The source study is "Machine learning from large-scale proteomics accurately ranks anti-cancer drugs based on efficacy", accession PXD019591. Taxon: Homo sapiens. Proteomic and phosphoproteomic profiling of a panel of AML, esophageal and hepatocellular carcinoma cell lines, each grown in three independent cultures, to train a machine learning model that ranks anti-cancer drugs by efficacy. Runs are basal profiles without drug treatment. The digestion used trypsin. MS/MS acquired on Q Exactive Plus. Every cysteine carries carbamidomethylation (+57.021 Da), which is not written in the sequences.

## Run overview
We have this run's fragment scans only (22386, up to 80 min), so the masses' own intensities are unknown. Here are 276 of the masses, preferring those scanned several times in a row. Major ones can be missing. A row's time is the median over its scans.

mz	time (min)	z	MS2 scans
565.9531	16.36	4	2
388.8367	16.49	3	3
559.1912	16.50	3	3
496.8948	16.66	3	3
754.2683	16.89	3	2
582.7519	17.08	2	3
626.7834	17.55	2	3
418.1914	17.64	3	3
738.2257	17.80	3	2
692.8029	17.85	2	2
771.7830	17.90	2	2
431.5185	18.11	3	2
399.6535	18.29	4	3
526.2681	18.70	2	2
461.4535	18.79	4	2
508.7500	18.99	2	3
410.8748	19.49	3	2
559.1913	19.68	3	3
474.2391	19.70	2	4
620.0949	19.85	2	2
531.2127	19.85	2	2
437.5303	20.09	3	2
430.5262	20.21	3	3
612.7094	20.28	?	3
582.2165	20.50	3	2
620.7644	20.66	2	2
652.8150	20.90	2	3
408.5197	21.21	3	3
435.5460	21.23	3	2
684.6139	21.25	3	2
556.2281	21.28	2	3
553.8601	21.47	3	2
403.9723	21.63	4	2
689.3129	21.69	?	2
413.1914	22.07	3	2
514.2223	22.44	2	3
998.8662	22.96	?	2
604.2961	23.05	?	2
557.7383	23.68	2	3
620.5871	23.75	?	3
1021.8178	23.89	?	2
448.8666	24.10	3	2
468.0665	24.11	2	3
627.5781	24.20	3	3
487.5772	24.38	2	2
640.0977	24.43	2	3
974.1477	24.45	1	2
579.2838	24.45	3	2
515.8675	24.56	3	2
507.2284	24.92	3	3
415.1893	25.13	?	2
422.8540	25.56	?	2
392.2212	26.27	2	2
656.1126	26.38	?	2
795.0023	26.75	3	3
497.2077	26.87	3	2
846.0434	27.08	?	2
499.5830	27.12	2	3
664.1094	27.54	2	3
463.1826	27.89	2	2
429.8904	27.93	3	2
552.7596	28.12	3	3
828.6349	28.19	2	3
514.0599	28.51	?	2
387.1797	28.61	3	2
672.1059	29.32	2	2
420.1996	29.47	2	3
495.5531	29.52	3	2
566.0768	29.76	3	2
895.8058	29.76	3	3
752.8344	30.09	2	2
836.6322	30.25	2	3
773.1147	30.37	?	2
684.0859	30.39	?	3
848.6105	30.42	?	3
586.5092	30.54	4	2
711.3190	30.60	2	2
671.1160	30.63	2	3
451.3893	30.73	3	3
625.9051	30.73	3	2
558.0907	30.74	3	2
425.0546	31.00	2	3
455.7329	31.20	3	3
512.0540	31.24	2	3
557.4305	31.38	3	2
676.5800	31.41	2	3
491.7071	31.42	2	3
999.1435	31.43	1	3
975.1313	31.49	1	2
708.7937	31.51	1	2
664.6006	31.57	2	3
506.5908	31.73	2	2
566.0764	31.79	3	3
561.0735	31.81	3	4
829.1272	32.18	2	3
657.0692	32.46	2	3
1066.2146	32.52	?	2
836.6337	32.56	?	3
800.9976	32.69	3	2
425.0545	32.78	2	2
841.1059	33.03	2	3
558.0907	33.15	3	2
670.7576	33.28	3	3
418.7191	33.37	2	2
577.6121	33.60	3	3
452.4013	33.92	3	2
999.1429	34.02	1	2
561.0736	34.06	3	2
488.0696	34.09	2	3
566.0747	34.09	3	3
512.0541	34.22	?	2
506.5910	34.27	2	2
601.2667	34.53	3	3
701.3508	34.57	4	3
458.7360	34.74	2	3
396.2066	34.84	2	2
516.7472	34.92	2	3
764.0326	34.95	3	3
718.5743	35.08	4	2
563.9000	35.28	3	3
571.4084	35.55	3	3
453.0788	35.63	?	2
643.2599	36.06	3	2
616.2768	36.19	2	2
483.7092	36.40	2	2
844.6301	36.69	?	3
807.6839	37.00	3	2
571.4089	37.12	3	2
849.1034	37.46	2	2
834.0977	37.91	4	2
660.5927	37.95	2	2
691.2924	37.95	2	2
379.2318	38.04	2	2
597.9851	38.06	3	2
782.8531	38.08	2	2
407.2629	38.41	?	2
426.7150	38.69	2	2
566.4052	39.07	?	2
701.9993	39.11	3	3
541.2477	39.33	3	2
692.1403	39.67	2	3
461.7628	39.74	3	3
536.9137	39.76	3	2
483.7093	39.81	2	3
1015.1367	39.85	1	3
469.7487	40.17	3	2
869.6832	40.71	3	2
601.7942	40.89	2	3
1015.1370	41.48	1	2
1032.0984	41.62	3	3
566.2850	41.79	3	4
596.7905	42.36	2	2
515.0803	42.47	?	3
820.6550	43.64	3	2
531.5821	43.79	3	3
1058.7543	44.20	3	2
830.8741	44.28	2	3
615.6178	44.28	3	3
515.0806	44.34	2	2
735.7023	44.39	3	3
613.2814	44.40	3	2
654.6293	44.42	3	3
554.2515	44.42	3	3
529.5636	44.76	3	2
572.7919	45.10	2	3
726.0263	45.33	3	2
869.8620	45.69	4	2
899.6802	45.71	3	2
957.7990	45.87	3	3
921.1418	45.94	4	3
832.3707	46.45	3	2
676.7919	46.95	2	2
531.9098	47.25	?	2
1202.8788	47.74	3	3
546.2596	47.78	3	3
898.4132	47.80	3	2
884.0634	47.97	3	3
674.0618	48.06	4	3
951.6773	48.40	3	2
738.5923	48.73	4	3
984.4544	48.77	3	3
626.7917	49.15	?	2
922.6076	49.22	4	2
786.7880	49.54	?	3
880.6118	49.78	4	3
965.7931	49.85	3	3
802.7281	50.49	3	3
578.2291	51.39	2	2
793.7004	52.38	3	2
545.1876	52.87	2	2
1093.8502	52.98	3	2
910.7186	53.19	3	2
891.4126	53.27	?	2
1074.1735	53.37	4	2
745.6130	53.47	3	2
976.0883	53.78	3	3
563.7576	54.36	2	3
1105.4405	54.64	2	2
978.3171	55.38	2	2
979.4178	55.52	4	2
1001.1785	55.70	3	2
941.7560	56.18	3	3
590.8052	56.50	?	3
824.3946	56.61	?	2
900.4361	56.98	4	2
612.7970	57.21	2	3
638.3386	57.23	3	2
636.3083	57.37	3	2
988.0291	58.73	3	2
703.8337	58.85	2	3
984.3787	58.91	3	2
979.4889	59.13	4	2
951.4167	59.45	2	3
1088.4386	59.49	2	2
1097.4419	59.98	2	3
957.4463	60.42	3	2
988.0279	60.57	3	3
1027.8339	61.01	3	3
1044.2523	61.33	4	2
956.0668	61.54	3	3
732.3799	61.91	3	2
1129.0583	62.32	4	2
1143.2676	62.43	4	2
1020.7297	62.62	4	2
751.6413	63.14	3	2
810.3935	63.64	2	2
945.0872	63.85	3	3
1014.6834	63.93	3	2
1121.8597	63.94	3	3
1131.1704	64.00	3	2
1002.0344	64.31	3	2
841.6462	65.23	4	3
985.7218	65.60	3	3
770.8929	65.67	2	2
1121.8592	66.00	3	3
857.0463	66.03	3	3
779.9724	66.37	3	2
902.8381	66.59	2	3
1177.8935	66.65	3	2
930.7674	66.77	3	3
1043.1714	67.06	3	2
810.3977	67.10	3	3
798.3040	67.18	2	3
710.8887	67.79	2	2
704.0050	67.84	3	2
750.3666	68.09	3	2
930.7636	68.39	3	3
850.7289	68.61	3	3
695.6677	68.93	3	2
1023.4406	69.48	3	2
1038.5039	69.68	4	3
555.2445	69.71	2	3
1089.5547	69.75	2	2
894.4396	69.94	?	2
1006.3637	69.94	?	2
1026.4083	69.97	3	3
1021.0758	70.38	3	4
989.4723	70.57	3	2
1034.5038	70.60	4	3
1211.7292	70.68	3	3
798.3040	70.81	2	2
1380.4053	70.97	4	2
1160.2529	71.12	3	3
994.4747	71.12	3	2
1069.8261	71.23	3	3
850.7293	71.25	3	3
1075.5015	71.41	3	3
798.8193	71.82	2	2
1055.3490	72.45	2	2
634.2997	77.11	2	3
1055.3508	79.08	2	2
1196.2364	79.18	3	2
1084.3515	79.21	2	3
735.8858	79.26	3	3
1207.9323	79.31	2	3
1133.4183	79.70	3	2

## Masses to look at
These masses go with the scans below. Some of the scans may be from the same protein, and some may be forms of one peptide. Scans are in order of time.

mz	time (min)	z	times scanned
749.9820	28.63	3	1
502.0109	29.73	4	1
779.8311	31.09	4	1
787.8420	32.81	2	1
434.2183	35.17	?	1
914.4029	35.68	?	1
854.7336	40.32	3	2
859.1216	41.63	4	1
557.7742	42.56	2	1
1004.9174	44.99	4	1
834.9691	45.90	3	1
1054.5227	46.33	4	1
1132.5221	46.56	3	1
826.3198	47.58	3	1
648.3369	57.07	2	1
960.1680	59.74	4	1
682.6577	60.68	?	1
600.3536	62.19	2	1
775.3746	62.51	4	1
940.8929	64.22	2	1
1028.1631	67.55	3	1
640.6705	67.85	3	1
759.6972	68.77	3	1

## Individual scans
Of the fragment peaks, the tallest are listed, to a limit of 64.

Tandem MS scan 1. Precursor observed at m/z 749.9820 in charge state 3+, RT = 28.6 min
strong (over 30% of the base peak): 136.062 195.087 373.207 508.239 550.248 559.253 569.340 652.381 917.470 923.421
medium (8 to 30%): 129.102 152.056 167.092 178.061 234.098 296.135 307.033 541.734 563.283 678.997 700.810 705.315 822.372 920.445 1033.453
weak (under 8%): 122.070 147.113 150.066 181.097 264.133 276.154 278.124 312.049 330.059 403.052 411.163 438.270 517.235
Matched peaks:
129.102 y1-H2O
147.113 y1
167.092 a2
195.087 b2
276.154 y2
278.124 b3-H2O
296.135 b3
373.207 y3
411.163 b4
508.239 y9-H2O²⁺
517.235 y9²⁺
559.253 b11-H3PO4²⁺
1033.453 y9
Best hit: GHTDTEGRPPS(ph)PPPTST(ph)PEK, probability 0.40; else GHTDTEGRPPS(ph)PPPTS(ph)TPEK, probability 0.25; else GHTDTEGRPPS(ph)PPPT(ph)STPEK, probability 0.15
Same sequence; the site is what is uncertain.

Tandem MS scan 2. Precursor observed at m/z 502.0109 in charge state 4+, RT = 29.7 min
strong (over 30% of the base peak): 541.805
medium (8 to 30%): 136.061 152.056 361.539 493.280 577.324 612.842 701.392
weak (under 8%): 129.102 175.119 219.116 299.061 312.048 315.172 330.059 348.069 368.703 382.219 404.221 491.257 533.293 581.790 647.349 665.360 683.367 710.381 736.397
Matched peaks:
175.119 y1
361.539 y9³⁺
382.219 PQR internal
404.221 y3
491.257 y4
493.280 y8²⁺
533.293 y9-NH3²⁺
541.805 y9²⁺
577.324 y10²⁺
612.842 y11²⁺
647.349 y12-H3PO4²⁺
683.367 b7-H3PO4
701.392 y6
Best hit: KPLTSSS(ph)AAPQRPISTQR, probability 0.50; else KPLTS(ph)SSAAPQRPISTQR, probability 0.20; else KPLTSS(ph)SAAPQRPISTQR, probability 0.10; else KPLT(ph)SSSAAPQRPISTQR, probability 0.10
Same sequence; the site is what is uncertain.

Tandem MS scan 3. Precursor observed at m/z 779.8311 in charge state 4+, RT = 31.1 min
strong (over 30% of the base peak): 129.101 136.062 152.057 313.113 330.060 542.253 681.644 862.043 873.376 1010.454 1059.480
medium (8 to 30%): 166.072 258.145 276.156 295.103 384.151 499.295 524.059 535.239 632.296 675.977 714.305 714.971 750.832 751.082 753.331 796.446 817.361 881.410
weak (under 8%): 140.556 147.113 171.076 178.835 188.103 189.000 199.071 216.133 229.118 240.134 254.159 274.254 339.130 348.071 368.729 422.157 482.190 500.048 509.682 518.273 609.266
Matched peaks:
129.101 y1-H2O
147.113 y1
188.103 a2
199.071 b2-NH3
258.145 y2-H2O
276.156 y2
313.113 b3-NH3
384.151 b4-NH3
542.253 y4
609.266 y10²⁺
817.361 y14²⁺
881.410 y15²⁺
1010.454 y17²⁺
Best hit: QSNAS(ph)SDVEVEEKETSVSKEDTDHEEK, probability 0.45; else QSNASS(ph)DVEVEEKETSVSKEDTDHEEK, probability 0.40
Same sequence; the site is what is uncertain.

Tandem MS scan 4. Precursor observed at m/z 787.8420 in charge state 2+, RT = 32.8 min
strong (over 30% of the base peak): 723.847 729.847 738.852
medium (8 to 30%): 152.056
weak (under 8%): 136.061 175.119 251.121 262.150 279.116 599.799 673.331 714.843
Matched peaks:
175.119 y1
251.121 a2
262.150 y2
279.116 b2
599.799 y13-H3PO4²⁺
673.331 y14-H3PO4²⁺
738.852 prec-H3PO4²⁺
Best hit: MFGGPGTASRPSS(ph)SR, probability 0.30; else MFGGPGTAS(ph)RPSSSR, probability 0.20; else MFGGPGTASRPS(ph)SSR, probability 0.20; else MFGGPGT(ph)ASRPSSSR, probability 0.10
Same sequence; the site is what is uncertain.

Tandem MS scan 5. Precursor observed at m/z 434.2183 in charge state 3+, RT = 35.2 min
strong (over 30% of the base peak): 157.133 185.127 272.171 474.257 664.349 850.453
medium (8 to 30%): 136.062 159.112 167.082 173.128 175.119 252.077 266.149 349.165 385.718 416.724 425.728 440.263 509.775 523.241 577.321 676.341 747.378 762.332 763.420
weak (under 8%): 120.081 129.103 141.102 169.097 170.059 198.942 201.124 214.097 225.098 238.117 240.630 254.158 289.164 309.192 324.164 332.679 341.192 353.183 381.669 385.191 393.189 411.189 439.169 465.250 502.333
Matched peaks:
141.102 AP-CO internal
157.133 a2
169.097 AP internal
175.119 y1
185.127 b2
225.098 SH internal
272.171 y2
289.164 y5-H3PO4²⁺
324.164 VSH internal
332.679 y6-H3PO4²⁺
341.192 y3-H3PO4
349.165 y9³⁺
381.669 y6²⁺
425.728 y8-H3PO4²⁺
439.169 y3
440.263 y4-H3PO4
474.257 y9-H3PO4²⁺
509.775 y10-H3PO4²⁺
523.241 y9²⁺
577.321 y5-H3PO4
664.349 y6-H3PO4
762.332 y6
763.420 b8
850.453 y8-H3PO4
Best hit: LAAPSVSHVS(ph)PR, probability 0.99

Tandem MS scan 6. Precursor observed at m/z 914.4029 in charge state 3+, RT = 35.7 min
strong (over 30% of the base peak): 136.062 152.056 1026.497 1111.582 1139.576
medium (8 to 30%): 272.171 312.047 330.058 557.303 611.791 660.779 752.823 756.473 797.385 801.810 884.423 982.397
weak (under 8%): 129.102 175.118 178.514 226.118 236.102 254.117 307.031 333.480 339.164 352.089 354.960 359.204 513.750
Matched peaks:
175.118 y1
226.118 b3-H2O
272.171 y2
352.089 PSS(ph) internal
359.204 y3
513.750 b11²⁺
557.303 y5
660.779 y14-H3PO4²⁺
752.823 y16-H3PO4²⁺
797.385 y9-H3PO4
801.810 y16²⁺
884.423 y10-H3PO4
982.397 y10
1026.497 b11
1111.582 a12
1139.576 b12
Best hit: ATASPRPSSGNIPSS(ph)PTASGGGS(ph)PTSPR, probability 0.70; else ATASPRPSSGNIPS(ph)SPTASGGGS(ph)PTSPR, probability 0.15
Same sequence; the site is what is uncertain.

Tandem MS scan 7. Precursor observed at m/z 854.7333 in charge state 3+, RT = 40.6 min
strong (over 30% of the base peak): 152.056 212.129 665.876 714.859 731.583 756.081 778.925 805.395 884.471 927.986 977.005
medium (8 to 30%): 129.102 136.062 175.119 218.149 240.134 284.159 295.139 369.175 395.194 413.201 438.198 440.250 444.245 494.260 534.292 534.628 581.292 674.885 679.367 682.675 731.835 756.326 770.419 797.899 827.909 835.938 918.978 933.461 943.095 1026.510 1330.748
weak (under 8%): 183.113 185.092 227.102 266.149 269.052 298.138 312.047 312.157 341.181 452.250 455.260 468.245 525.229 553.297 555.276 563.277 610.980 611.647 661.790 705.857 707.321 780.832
Matched peaks:
129.102 y1-H2O
185.092 SP internal
218.149 y2
227.102 PE internal
269.052 b2
284.159 b3-H3PO4
298.138 PEA internal
413.201 b4-H3PO4
438.198 PNPE internal
440.250 y8-H3PO4²⁺
444.245 y4
452.250 PPEK internal
553.297 y9²⁺
665.876 y12-H3PO4²⁺
705.857 y12-H2O²⁺
714.859 y12²⁺
778.925 y14-H3PO4²⁺
827.909 y14²⁺
835.938 y15-H3PO4²⁺
884.471 y16-H3PO4²⁺
927.986 y17-H3PO4²⁺
933.461 y16²⁺
1026.510 y18²⁺
1330.748 y12-H3PO4
Best hit: TS(ph)LEVSPNPEPPEKPVRT(ph)PEAK, probability 0.60; else T(ph)SLEVSPNPEPPEKPVRT(ph)PEAK, probability 0.40
Same sequence; the site is what is uncertain.

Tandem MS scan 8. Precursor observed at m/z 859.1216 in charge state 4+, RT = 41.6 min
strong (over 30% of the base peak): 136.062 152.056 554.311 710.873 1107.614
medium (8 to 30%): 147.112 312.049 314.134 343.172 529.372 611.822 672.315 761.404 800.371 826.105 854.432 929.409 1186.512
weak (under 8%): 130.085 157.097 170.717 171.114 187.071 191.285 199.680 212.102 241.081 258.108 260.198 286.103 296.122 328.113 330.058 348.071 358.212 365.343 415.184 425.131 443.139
Matched peaks:
130.085 y1-NH3
147.112 y1
171.114 GI internal
187.071 b2
212.102 b4-NH3²⁺
258.108 QE internal
260.198 y2
296.122 PTD-H2O internal
314.134 PTD internal
343.172 b3
415.184 TPTD internal
529.372 y5
554.311 y11²⁺
611.822 y12²⁺
672.315 b6
710.873 y14²⁺
761.404 y15²⁺
800.371 b7
854.432 y17²⁺
929.409 b8
1107.614 y11
1186.512 b10
Best hit: GERPTMQEQEDS(ph)EEGETPTDPSAAHDGIVIK, probability 0.85

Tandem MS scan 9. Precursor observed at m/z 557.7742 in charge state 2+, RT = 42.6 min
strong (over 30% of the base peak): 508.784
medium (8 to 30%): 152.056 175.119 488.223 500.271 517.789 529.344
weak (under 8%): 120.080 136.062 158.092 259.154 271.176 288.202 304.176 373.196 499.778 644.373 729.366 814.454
Matched peaks:
120.080 imm(F)
158.092 y1-NH3
175.119 y1
271.176 y2-NH3
288.202 y2
304.176 b2
373.196 b3-H3PO4
488.223 b4-H3PO4
508.784 prec-H3PO4²⁺
529.344 y4
644.373 y5
729.366 b6-H3PO4
Best hit: RFS(ph)DIQIR, probability 0.99

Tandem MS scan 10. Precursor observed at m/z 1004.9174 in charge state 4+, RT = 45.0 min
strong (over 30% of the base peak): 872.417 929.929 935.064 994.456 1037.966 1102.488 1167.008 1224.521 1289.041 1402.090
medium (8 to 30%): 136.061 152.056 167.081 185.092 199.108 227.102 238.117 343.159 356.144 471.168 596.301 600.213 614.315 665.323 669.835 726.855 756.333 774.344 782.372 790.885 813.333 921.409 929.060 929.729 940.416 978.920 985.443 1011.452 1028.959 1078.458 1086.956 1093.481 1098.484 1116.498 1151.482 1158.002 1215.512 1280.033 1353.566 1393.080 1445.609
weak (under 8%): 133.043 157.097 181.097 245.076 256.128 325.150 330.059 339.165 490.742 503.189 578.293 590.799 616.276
Matched peaks:
133.043 imm(C(cam))
157.097 PS-CO internal
167.081 PS-H2O internal
181.097 PT-H2O internal
185.092 PS internal
199.108 PT internal
227.102 PE internal
238.117 b3-H2O
245.076 ED internal
256.128 b3
339.165 b4-H2O
343.159 GPTS internal
356.144 PEE internal
471.168 PEED internal
490.742 y7-H3PO4²⁺
590.799 y9-H3PO4²⁺
596.301 b7-H2O
600.213 PEEDE internal
614.315 b7
616.276 PTSGLC internal
669.835 y11-H3PO4²⁺
726.855 y12-H3PO4²⁺
756.333 b8-H2O
774.344 b8
790.885 y13-H3PO4²⁺
813.333 y5
872.417 y14-H3PO4²⁺
921.409 y14²⁺
929.929 y15-H3PO4²⁺
940.416 b10-H2O
978.920 y15²⁺
994.456 y16-H3PO4²⁺
1011.452 b11-H2O
1037.966 y17-H3PO4²⁺
1078.458 y7
1086.956 y17²⁺
1098.484 b12-H2O
1102.488 y18-H3PO4²⁺
1116.498 b12
1151.482 y18²⁺
1167.008 y19-H3PO4²⁺
1224.521 y20-H3PO4²⁺
1289.041 y21-H3PO4²⁺
1353.566 y22-H3PO4²⁺
1402.090 y23-H3PO4²⁺
1445.609 y24-H3PO4²⁺
Best hit: TGPTSGLCPSASPEEDEESEDYQNSASIHQWRES(ph)R, probability 0.95

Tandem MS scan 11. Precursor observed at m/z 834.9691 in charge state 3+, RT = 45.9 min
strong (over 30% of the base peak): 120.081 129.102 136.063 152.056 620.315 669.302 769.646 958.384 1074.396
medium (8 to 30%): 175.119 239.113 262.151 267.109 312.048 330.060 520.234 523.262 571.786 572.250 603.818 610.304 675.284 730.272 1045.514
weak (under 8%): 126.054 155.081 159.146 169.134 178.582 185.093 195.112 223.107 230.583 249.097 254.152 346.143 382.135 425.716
Matched peaks:
120.081 imm(F)
175.119 y1
239.113 a2
249.097 b2-H2O
262.151 y2
267.109 b2
382.135 b3
520.234 y4
730.272 b7
958.384 b9
Best hit: HEDFSGGIDFKGS(ph)S(ph)DDEEESR, probability 0.85

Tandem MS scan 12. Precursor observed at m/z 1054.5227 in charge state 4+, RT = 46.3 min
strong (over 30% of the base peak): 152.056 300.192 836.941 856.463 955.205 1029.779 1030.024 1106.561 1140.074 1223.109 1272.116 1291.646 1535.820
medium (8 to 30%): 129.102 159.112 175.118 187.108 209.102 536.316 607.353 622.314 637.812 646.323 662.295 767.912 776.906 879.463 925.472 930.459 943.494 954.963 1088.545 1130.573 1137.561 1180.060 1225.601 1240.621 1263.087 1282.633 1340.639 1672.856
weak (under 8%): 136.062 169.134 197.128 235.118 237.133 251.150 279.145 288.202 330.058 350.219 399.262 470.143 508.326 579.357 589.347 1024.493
Matched peaks:
159.112 a2
169.134 PV-CO internal
175.118 y1
187.108 b2
197.128 PV internal
209.102 HA internal
235.118 HP internal
237.133 VH internal
251.150 LH internal
288.202 y2
300.192 b3
350.219 LVH internal
399.262 b4
508.326 a5
536.316 b5
579.357 a6
589.347 b6-H2O
607.353 b6
622.314 y10²⁺
646.323 b14-H2O²⁺
767.912 y13-H2O²⁺
776.906 y13²⁺
836.941 b17²⁺
856.463 y7
879.463 b9
925.472 y8-H2O
943.494 y8
1030.024 prec-H3PO4⁴⁺
1088.545 y9-H2O
1106.561 y9
1140.074 b23-H2O²⁺
1180.060 y20²⁺
1223.109 y22-H3PO4²⁺
1225.601 y10-H2O
1263.087 y22-H2O²⁺
1272.116 y22²⁺
1291.646 b14-H2O
1340.639 y23²⁺
1535.820 b16
1672.856 b17
Best hit: SVLVHAGSQGQSSALLHPSPTNQQAS(ph)PVIHYSPTNQQLR, probability 0.45; else SVLVHAGSQGQSSALLHPSPTNQQASPVIHYS(ph)PTNQQLR, probability 0.25; else SVLVHAGSQGQSSALLHPS(ph)PTNQQASPVIHYSPTNQQLR, probability 0.10; else SVLVHAGSQGQSSALLHPSPT(ph)NQQASPVIHYSPTNQQLR, probability 0.05
Same sequence; the site is what is uncertain.

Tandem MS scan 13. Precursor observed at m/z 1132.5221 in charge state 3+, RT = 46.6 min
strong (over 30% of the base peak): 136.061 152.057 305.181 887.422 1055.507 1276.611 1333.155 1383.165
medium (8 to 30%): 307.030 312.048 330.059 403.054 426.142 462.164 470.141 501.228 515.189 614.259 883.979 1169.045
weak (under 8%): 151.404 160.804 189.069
Matched peaks:
189.069 b2
305.181 y3
462.164 b5
515.189 b6-H2O
614.259 b7-H2O
887.422 y9
1055.507 y11
Best hit: MGGTDAVITNVSGSVSSAGRPASAS(ph)PAPNANADGTK, probability 0.30; else MGGTDAVITNVSGSVSSAGRPAS(ph)ASPAPNANADGTK, probability 0.05; else MGGTDAVITNVSGSVS(ph)SAGRPASASPAPNANADGTK, probability 0.05; else MGGTDAVITNVSGSVSS(ph)AGRPASASPAPNANADGTK, probability 0.05
Same sequence; the site is what is uncertain.

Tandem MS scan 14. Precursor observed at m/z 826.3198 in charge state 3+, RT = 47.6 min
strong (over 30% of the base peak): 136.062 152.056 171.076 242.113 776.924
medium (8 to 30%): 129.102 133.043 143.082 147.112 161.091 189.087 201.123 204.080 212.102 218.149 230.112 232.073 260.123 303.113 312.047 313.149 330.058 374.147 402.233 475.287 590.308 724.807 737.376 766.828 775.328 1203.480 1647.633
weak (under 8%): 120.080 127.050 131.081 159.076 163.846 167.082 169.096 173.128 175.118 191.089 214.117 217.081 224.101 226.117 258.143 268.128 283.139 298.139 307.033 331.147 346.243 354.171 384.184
Matched peaks:
120.080 imm(F)
129.102 y1-H2O
133.043 imm(C(cam))
147.112 y1
161.091 a2
171.076 b2-H2O
189.087 b2
201.123 y2-NH3
212.102 SAA-H2O internal
214.117 AAA internal
218.149 y2
230.112 SAA internal
242.113 b3-H2O
260.123 b3
303.113 AAC internal
313.149 b4-H2O
346.243 y3
374.147 AAAC internal
384.184 b5-H2O
475.287 y4
590.308 y5
737.376 y6
1647.633 y14-H3PO4
Best hit: TSAAACAVTDLS(ph)DDS(ph)DFDEKAK, probability 0.60; else TSAAACAVT(ph)DLSDDS(ph)DFDEKAK, probability 0.15; else TSAAACAVT(ph)DLS(ph)DDSDFDEKAK, probability 0.15
Same sequence; the site is what is uncertain.

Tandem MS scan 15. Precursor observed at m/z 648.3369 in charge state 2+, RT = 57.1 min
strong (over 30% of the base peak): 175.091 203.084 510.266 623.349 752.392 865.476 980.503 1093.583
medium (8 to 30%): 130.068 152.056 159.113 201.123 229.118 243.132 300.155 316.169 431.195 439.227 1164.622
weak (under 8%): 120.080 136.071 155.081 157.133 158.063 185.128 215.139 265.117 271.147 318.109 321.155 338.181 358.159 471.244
Matched peaks:
157.133 AL-CO internal
175.091 a2
185.128 AL internal
201.123 LD-CO internal
203.084 b2
215.139 IE-CO internal
229.118 LD internal
243.132 IE internal
265.117 TY internal
300.155 ALD internal
316.169 b3
321.155 y2-NH3
338.181 y2
358.159 DIE internal
431.195 b4
439.227 y3
471.244 LDIE internal
510.266 y4
623.349 y5
752.392 y6
865.476 y7
980.503 y8
1093.583 y9
1164.622 y10
Best hit: MALDIEIATYR, probability 0.99

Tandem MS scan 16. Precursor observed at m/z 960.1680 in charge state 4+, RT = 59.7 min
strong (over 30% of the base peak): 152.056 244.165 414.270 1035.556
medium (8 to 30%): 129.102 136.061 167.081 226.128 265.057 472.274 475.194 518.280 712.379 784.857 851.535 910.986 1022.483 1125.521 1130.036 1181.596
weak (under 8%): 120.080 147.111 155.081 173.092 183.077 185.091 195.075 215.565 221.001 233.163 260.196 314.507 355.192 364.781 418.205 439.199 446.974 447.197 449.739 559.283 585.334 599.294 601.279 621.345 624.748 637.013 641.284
Matched peaks:
120.080 imm(F)
129.102 y1-H2O
147.111 y1
173.092 a2
183.077 b2-H2O
244.165 y2
355.192 y3-NH3
475.194 PS(ph)PL internal
518.280 y9²⁺
585.334 y5
784.857 y13²⁺
1022.483 y17²⁺
1035.556 y9
1130.036 y19²⁺
Best hit: EAPS(ph)PLMIHS(ph)PQMSQFQSLTHQS(ph)PPQQNVQPK, probability 0.40; else EAPS(ph)PLMIHS(ph)PQMSQFQSLT(ph)HQSPPQQNVQPK, probability 0.05
Same sequence; the site is what is uncertain.

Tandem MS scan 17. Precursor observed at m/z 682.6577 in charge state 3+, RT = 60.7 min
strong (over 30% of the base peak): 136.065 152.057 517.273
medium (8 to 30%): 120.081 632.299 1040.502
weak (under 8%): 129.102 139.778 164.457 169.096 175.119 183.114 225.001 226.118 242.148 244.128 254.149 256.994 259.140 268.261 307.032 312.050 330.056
Matched peaks:
120.081 imm(F)
175.119 y1
226.118 b2-H2O
244.128 b2
259.140 y5²⁺
517.273 y5
632.299 y6
1040.502 y10-H3PO4
Best hit: DKLLQFYPS(ph)LEDPASSR, probability 0.75; else DKLLQFY(ph)PSLEDPASSR, probability 0.15
Same sequence; the site is what is uncertain.

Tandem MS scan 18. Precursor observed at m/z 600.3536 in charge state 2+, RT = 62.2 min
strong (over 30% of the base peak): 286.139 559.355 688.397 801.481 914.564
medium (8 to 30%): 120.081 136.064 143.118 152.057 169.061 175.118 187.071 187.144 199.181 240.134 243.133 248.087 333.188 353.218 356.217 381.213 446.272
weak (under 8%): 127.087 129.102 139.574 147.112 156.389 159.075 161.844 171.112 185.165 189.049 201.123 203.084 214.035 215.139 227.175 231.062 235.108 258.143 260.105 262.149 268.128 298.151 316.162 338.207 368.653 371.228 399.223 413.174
Matched peaks:
159.075 a2
169.061 b2-H2O
175.118 y1
187.071 b2
199.181 II-CO internal
215.139 IE-CO internal
227.175 II internal
243.133 IE internal
258.143 a3
262.149 y2
268.128 b3-H2O
286.139 b3
316.162 y3-NH3
333.188 y3
338.207 IIE-H2O internal
356.217 IIE internal
371.228 a4
381.213 b4-H2O
399.223 b4
446.272 y4
559.355 y5
688.397 y6
801.481 y7
914.564 y8
Best hit: EGVIIEILASR, probability 0.99

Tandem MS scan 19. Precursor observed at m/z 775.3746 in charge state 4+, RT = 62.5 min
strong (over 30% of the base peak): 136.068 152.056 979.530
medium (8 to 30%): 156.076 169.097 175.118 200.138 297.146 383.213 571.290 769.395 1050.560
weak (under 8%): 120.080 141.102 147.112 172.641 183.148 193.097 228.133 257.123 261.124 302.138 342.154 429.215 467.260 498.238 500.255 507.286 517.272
Matched peaks:
141.102 PA-CO internal
169.097 PA internal
175.118 y1
257.123 QQ internal
261.124 LM(ox) internal
383.213 y3
429.215 PALM(ox) internal
498.238 y4
517.272 y15³⁺
571.290 PALM(ox)AA internal
769.395 y7
979.530 y9
1050.560 y10
Best hit: S(ph)KSLS(ph)PSLLGYQQPALM(ox)AAPLSLADAHR, probability 0.20; else SKS(ph)LS(ph)PSLLGYQQPALM(ox)AAPLSLADAHR, probability 0.15; else SKSLS(ph)PS(ph)LLGYQQPALM(ox)AAPLSLADAHR, probability 0.15; else SKSLS(ph)PSLLGY(ph)QQPALM(ox)AAPLSLADAHR, probability 0.10
Same sequence; the site is what is uncertain.

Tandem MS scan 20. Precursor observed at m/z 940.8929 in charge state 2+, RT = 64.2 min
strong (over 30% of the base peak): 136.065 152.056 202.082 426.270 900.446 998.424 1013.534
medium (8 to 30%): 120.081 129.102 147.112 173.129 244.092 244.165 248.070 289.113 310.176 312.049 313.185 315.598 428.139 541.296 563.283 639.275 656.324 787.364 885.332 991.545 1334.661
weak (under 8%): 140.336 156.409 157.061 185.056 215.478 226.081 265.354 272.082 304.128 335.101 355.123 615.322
Matched peaks:
120.081 imm(F)
129.102 y1-H2O
147.112 y1
185.056 b2-NH3
202.082 b2
244.165 y2
248.070 SC internal
289.113 b3
313.185 y3-H3PO4
335.101 SCS internal
426.270 y4-H3PO4
541.296 y5-H3PO4
639.275 y5
656.324 y6-H3PO4
787.364 y7-H3PO4
885.332 y7
900.446 y8-H3PO4
998.424 y8
1013.534 y9-H3PO4
1334.661 y12-H3PO4
Best hit: SNSCSSFILMDDLS(ph)PK, probability 0.99

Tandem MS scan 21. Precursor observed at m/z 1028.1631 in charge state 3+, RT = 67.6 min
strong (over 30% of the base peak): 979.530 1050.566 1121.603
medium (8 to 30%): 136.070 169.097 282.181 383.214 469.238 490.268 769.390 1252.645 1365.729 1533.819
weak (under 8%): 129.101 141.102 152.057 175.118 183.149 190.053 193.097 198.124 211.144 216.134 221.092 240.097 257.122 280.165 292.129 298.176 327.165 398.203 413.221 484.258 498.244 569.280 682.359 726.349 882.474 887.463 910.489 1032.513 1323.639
Matched peaks:
141.102 PA-CO internal
169.097 PA internal
175.118 y1
183.149 PL-CO internal
193.097 GY-CO internal
198.124 b2-H2O
211.144 PL internal
216.134 b2
221.092 GY internal
240.097 b4-NH3²⁺
257.122 QQ internal
280.165 PSL-H2O internal
282.181 PAL internal
292.129 YQ internal
298.176 PSL internal
383.214 y3
413.221 PALM internal
484.258 PALMA internal
490.268 y9²⁺
498.244 y4
569.280 y5
682.359 y6
726.349 b13-H3PO4²⁺
769.390 y7
882.474 y8
979.530 y9
1032.513 b10-H3PO4
1050.566 y10
1121.603 y11
1252.645 y12
1323.639 b12-H3PO4
1365.729 y13
1533.819 y15
Best hit: SKS(ph)LS(ph)PSLLGYQQPALMAAPLSLADAHR, probability 0.40; else SKSLS(ph)PS(ph)LLGYQQPALMAAPLSLADAHR, probability 0.30; else SKS(ph)LSPS(ph)LLGYQQPALMAAPLSLADAHR, probability 0.15
Same sequence; the site is what is uncertain.

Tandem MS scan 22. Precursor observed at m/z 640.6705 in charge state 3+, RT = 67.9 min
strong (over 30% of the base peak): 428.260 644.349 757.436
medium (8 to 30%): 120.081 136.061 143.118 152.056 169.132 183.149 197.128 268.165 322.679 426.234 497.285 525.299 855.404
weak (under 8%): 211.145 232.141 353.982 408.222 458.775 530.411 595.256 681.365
Matched peaks:
120.081 imm(F)
143.118 a2
169.132 PV-CO internal
183.149 LP-CO internal
197.128 PV internal
211.145 LP internal
232.141 y2
268.165 b3
322.679 y6-H3PO4²⁺
426.234 PLGSA internal
428.260 y4
497.285 y5-H3PO4
525.299 b6
595.256 y5
644.349 y6-H3PO4
757.436 y7-H3PO4
855.404 y7
Best hit: GLPLGSAVSSPVLFS(ph)PVGR, probability 0.90

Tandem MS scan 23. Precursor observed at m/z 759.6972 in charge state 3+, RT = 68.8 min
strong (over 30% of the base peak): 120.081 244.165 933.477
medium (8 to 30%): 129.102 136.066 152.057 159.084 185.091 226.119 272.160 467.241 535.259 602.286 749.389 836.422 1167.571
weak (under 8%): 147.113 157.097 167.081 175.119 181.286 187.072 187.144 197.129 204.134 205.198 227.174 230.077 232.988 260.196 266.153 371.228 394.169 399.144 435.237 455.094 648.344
Matched peaks:
120.081 imm(F)
157.097 PS-CO internal
167.081 PS-H2O internal
175.119 y1
185.091 PS internal
244.165 a3
272.160 b3
371.228 b4
467.241 y8²⁺
535.259 y4
648.344 y5
749.389 y6
836.422 y7
933.477 y8
1167.571 y10
Best hit: SALVTSSSS(ph)LPSFPSTLSWSR, probability 0.55; else SALVTSSS(ph)SLPSFPSTLSWSR, probability 0.10; else SALVTSS(ph)SSLPSFPSTLSWSR, probability 0.10; else SALVTS(ph)SSSLPSFPSTLSWSR, probability 0.10
Same sequence; the site is what is uncertain.

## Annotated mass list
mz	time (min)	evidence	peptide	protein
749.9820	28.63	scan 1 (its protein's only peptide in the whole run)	GHTDTEGRPPS(ph)PPPTST(ph)PEK (only a guess)	HSF1, if the peptide is right (rests on one peptide)
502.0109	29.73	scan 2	KPLTSSS(ph)AAPQRPISTQR (site uncertain)	MAPRE1
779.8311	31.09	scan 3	QSNAS(ph)SDVEVEEKETSVSKEDTDHEEK (site uncertain)	PSIP1
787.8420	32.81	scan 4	MFGGPGTASRPSS(ph)SR (only a guess)	VIM, if the peptide is right
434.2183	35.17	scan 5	LAAPSVSHVS(ph)PR	ATRIP
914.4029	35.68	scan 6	ATASPRPSSGNIPSS(ph)PTASGGGS(ph)PTSPR (site uncertain)	BIN2
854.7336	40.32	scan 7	TS(ph)LEVSPNPEPPEKPVRT(ph)PEAK (site uncertain)	BIN2
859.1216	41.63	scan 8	GERPTMQEQEDS(ph)EEGETPTDPSAAHDGIVIK	ZNF777
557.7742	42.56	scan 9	RFS(ph)DIQIR	MTHFD1
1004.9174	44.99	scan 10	TGPTSGLCPSASPEEDEESEDYQNSASIHQWRES(ph)R	LAT2
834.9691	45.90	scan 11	HEDFSGGIDFKGS(ph)S(ph)DDEEESR	ATAD5
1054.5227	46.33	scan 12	SVLVHAGSQGQSSALLHPSPTNQQAS(ph)PVIHYSPTNQQLR (site uncertain)	NFATC2
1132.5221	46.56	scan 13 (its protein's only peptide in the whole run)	MGGTDAVITNVSGSVSSAGRPASAS(ph)PAPNANADGTK (only a guess)	BCOR, if the peptide is right (rests on one peptide)
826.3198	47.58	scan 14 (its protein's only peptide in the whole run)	TSAAACAVTDLS(ph)DDS(ph)DFDEKAK (site uncertain)	UTP3 (rests on one peptide)
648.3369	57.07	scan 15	MALDIEIATYR	VIM (or a close relative)
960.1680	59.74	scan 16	EAPS(ph)PLMIHS(ph)PQMSQFQSLTHQS(ph)PPQQNVQPK (only a guess)	BRD4, if the peptide is right
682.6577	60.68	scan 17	DKLLQFYPS(ph)LEDPASSR (site uncertain)	LAT2
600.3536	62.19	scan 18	EGVIIEILASR	ANXA8 (or a close relative)
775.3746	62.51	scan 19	S(ph)KSLS(ph)PSLLGYQQPALM(ox)AAPLSLADAHR (only a guess)	NFATC2, if the peptide is right
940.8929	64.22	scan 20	SNSCSSFILMDDLS(ph)PK	PABIR2
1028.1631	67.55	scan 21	SKS(ph)LS(ph)PSLLGYQQPALMAAPLSLADAHR (site uncertain)	NFATC2
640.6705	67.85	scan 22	GLPLGSAVSSPVLFS(ph)PVGR	NUP133
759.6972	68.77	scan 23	SALVTSSSS(ph)LPSFPSTLSWSR (site uncertain)	GIT2

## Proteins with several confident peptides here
- Scans 6 and 7: 2 peptides of Bridging integrator 2 (BIN2, Q9UBW5). These scans cover residues 422-449 and 461-482 of its 565 residues.
- Scans 10 and 17: 2 peptides of Linker for activation of T-cells family member 2 (LAT2, Q9GZY6). These scans cover residues 78-94 and 172-206 of its 243 residues.
- Scans 12 and 21: 2 peptides of Nuclear factor of activated T-cells, cytoplasmic 2 (NFATC2, Q13469). These scans cover residues 755-821 of its 925 residues. Scan 19 may belong here too.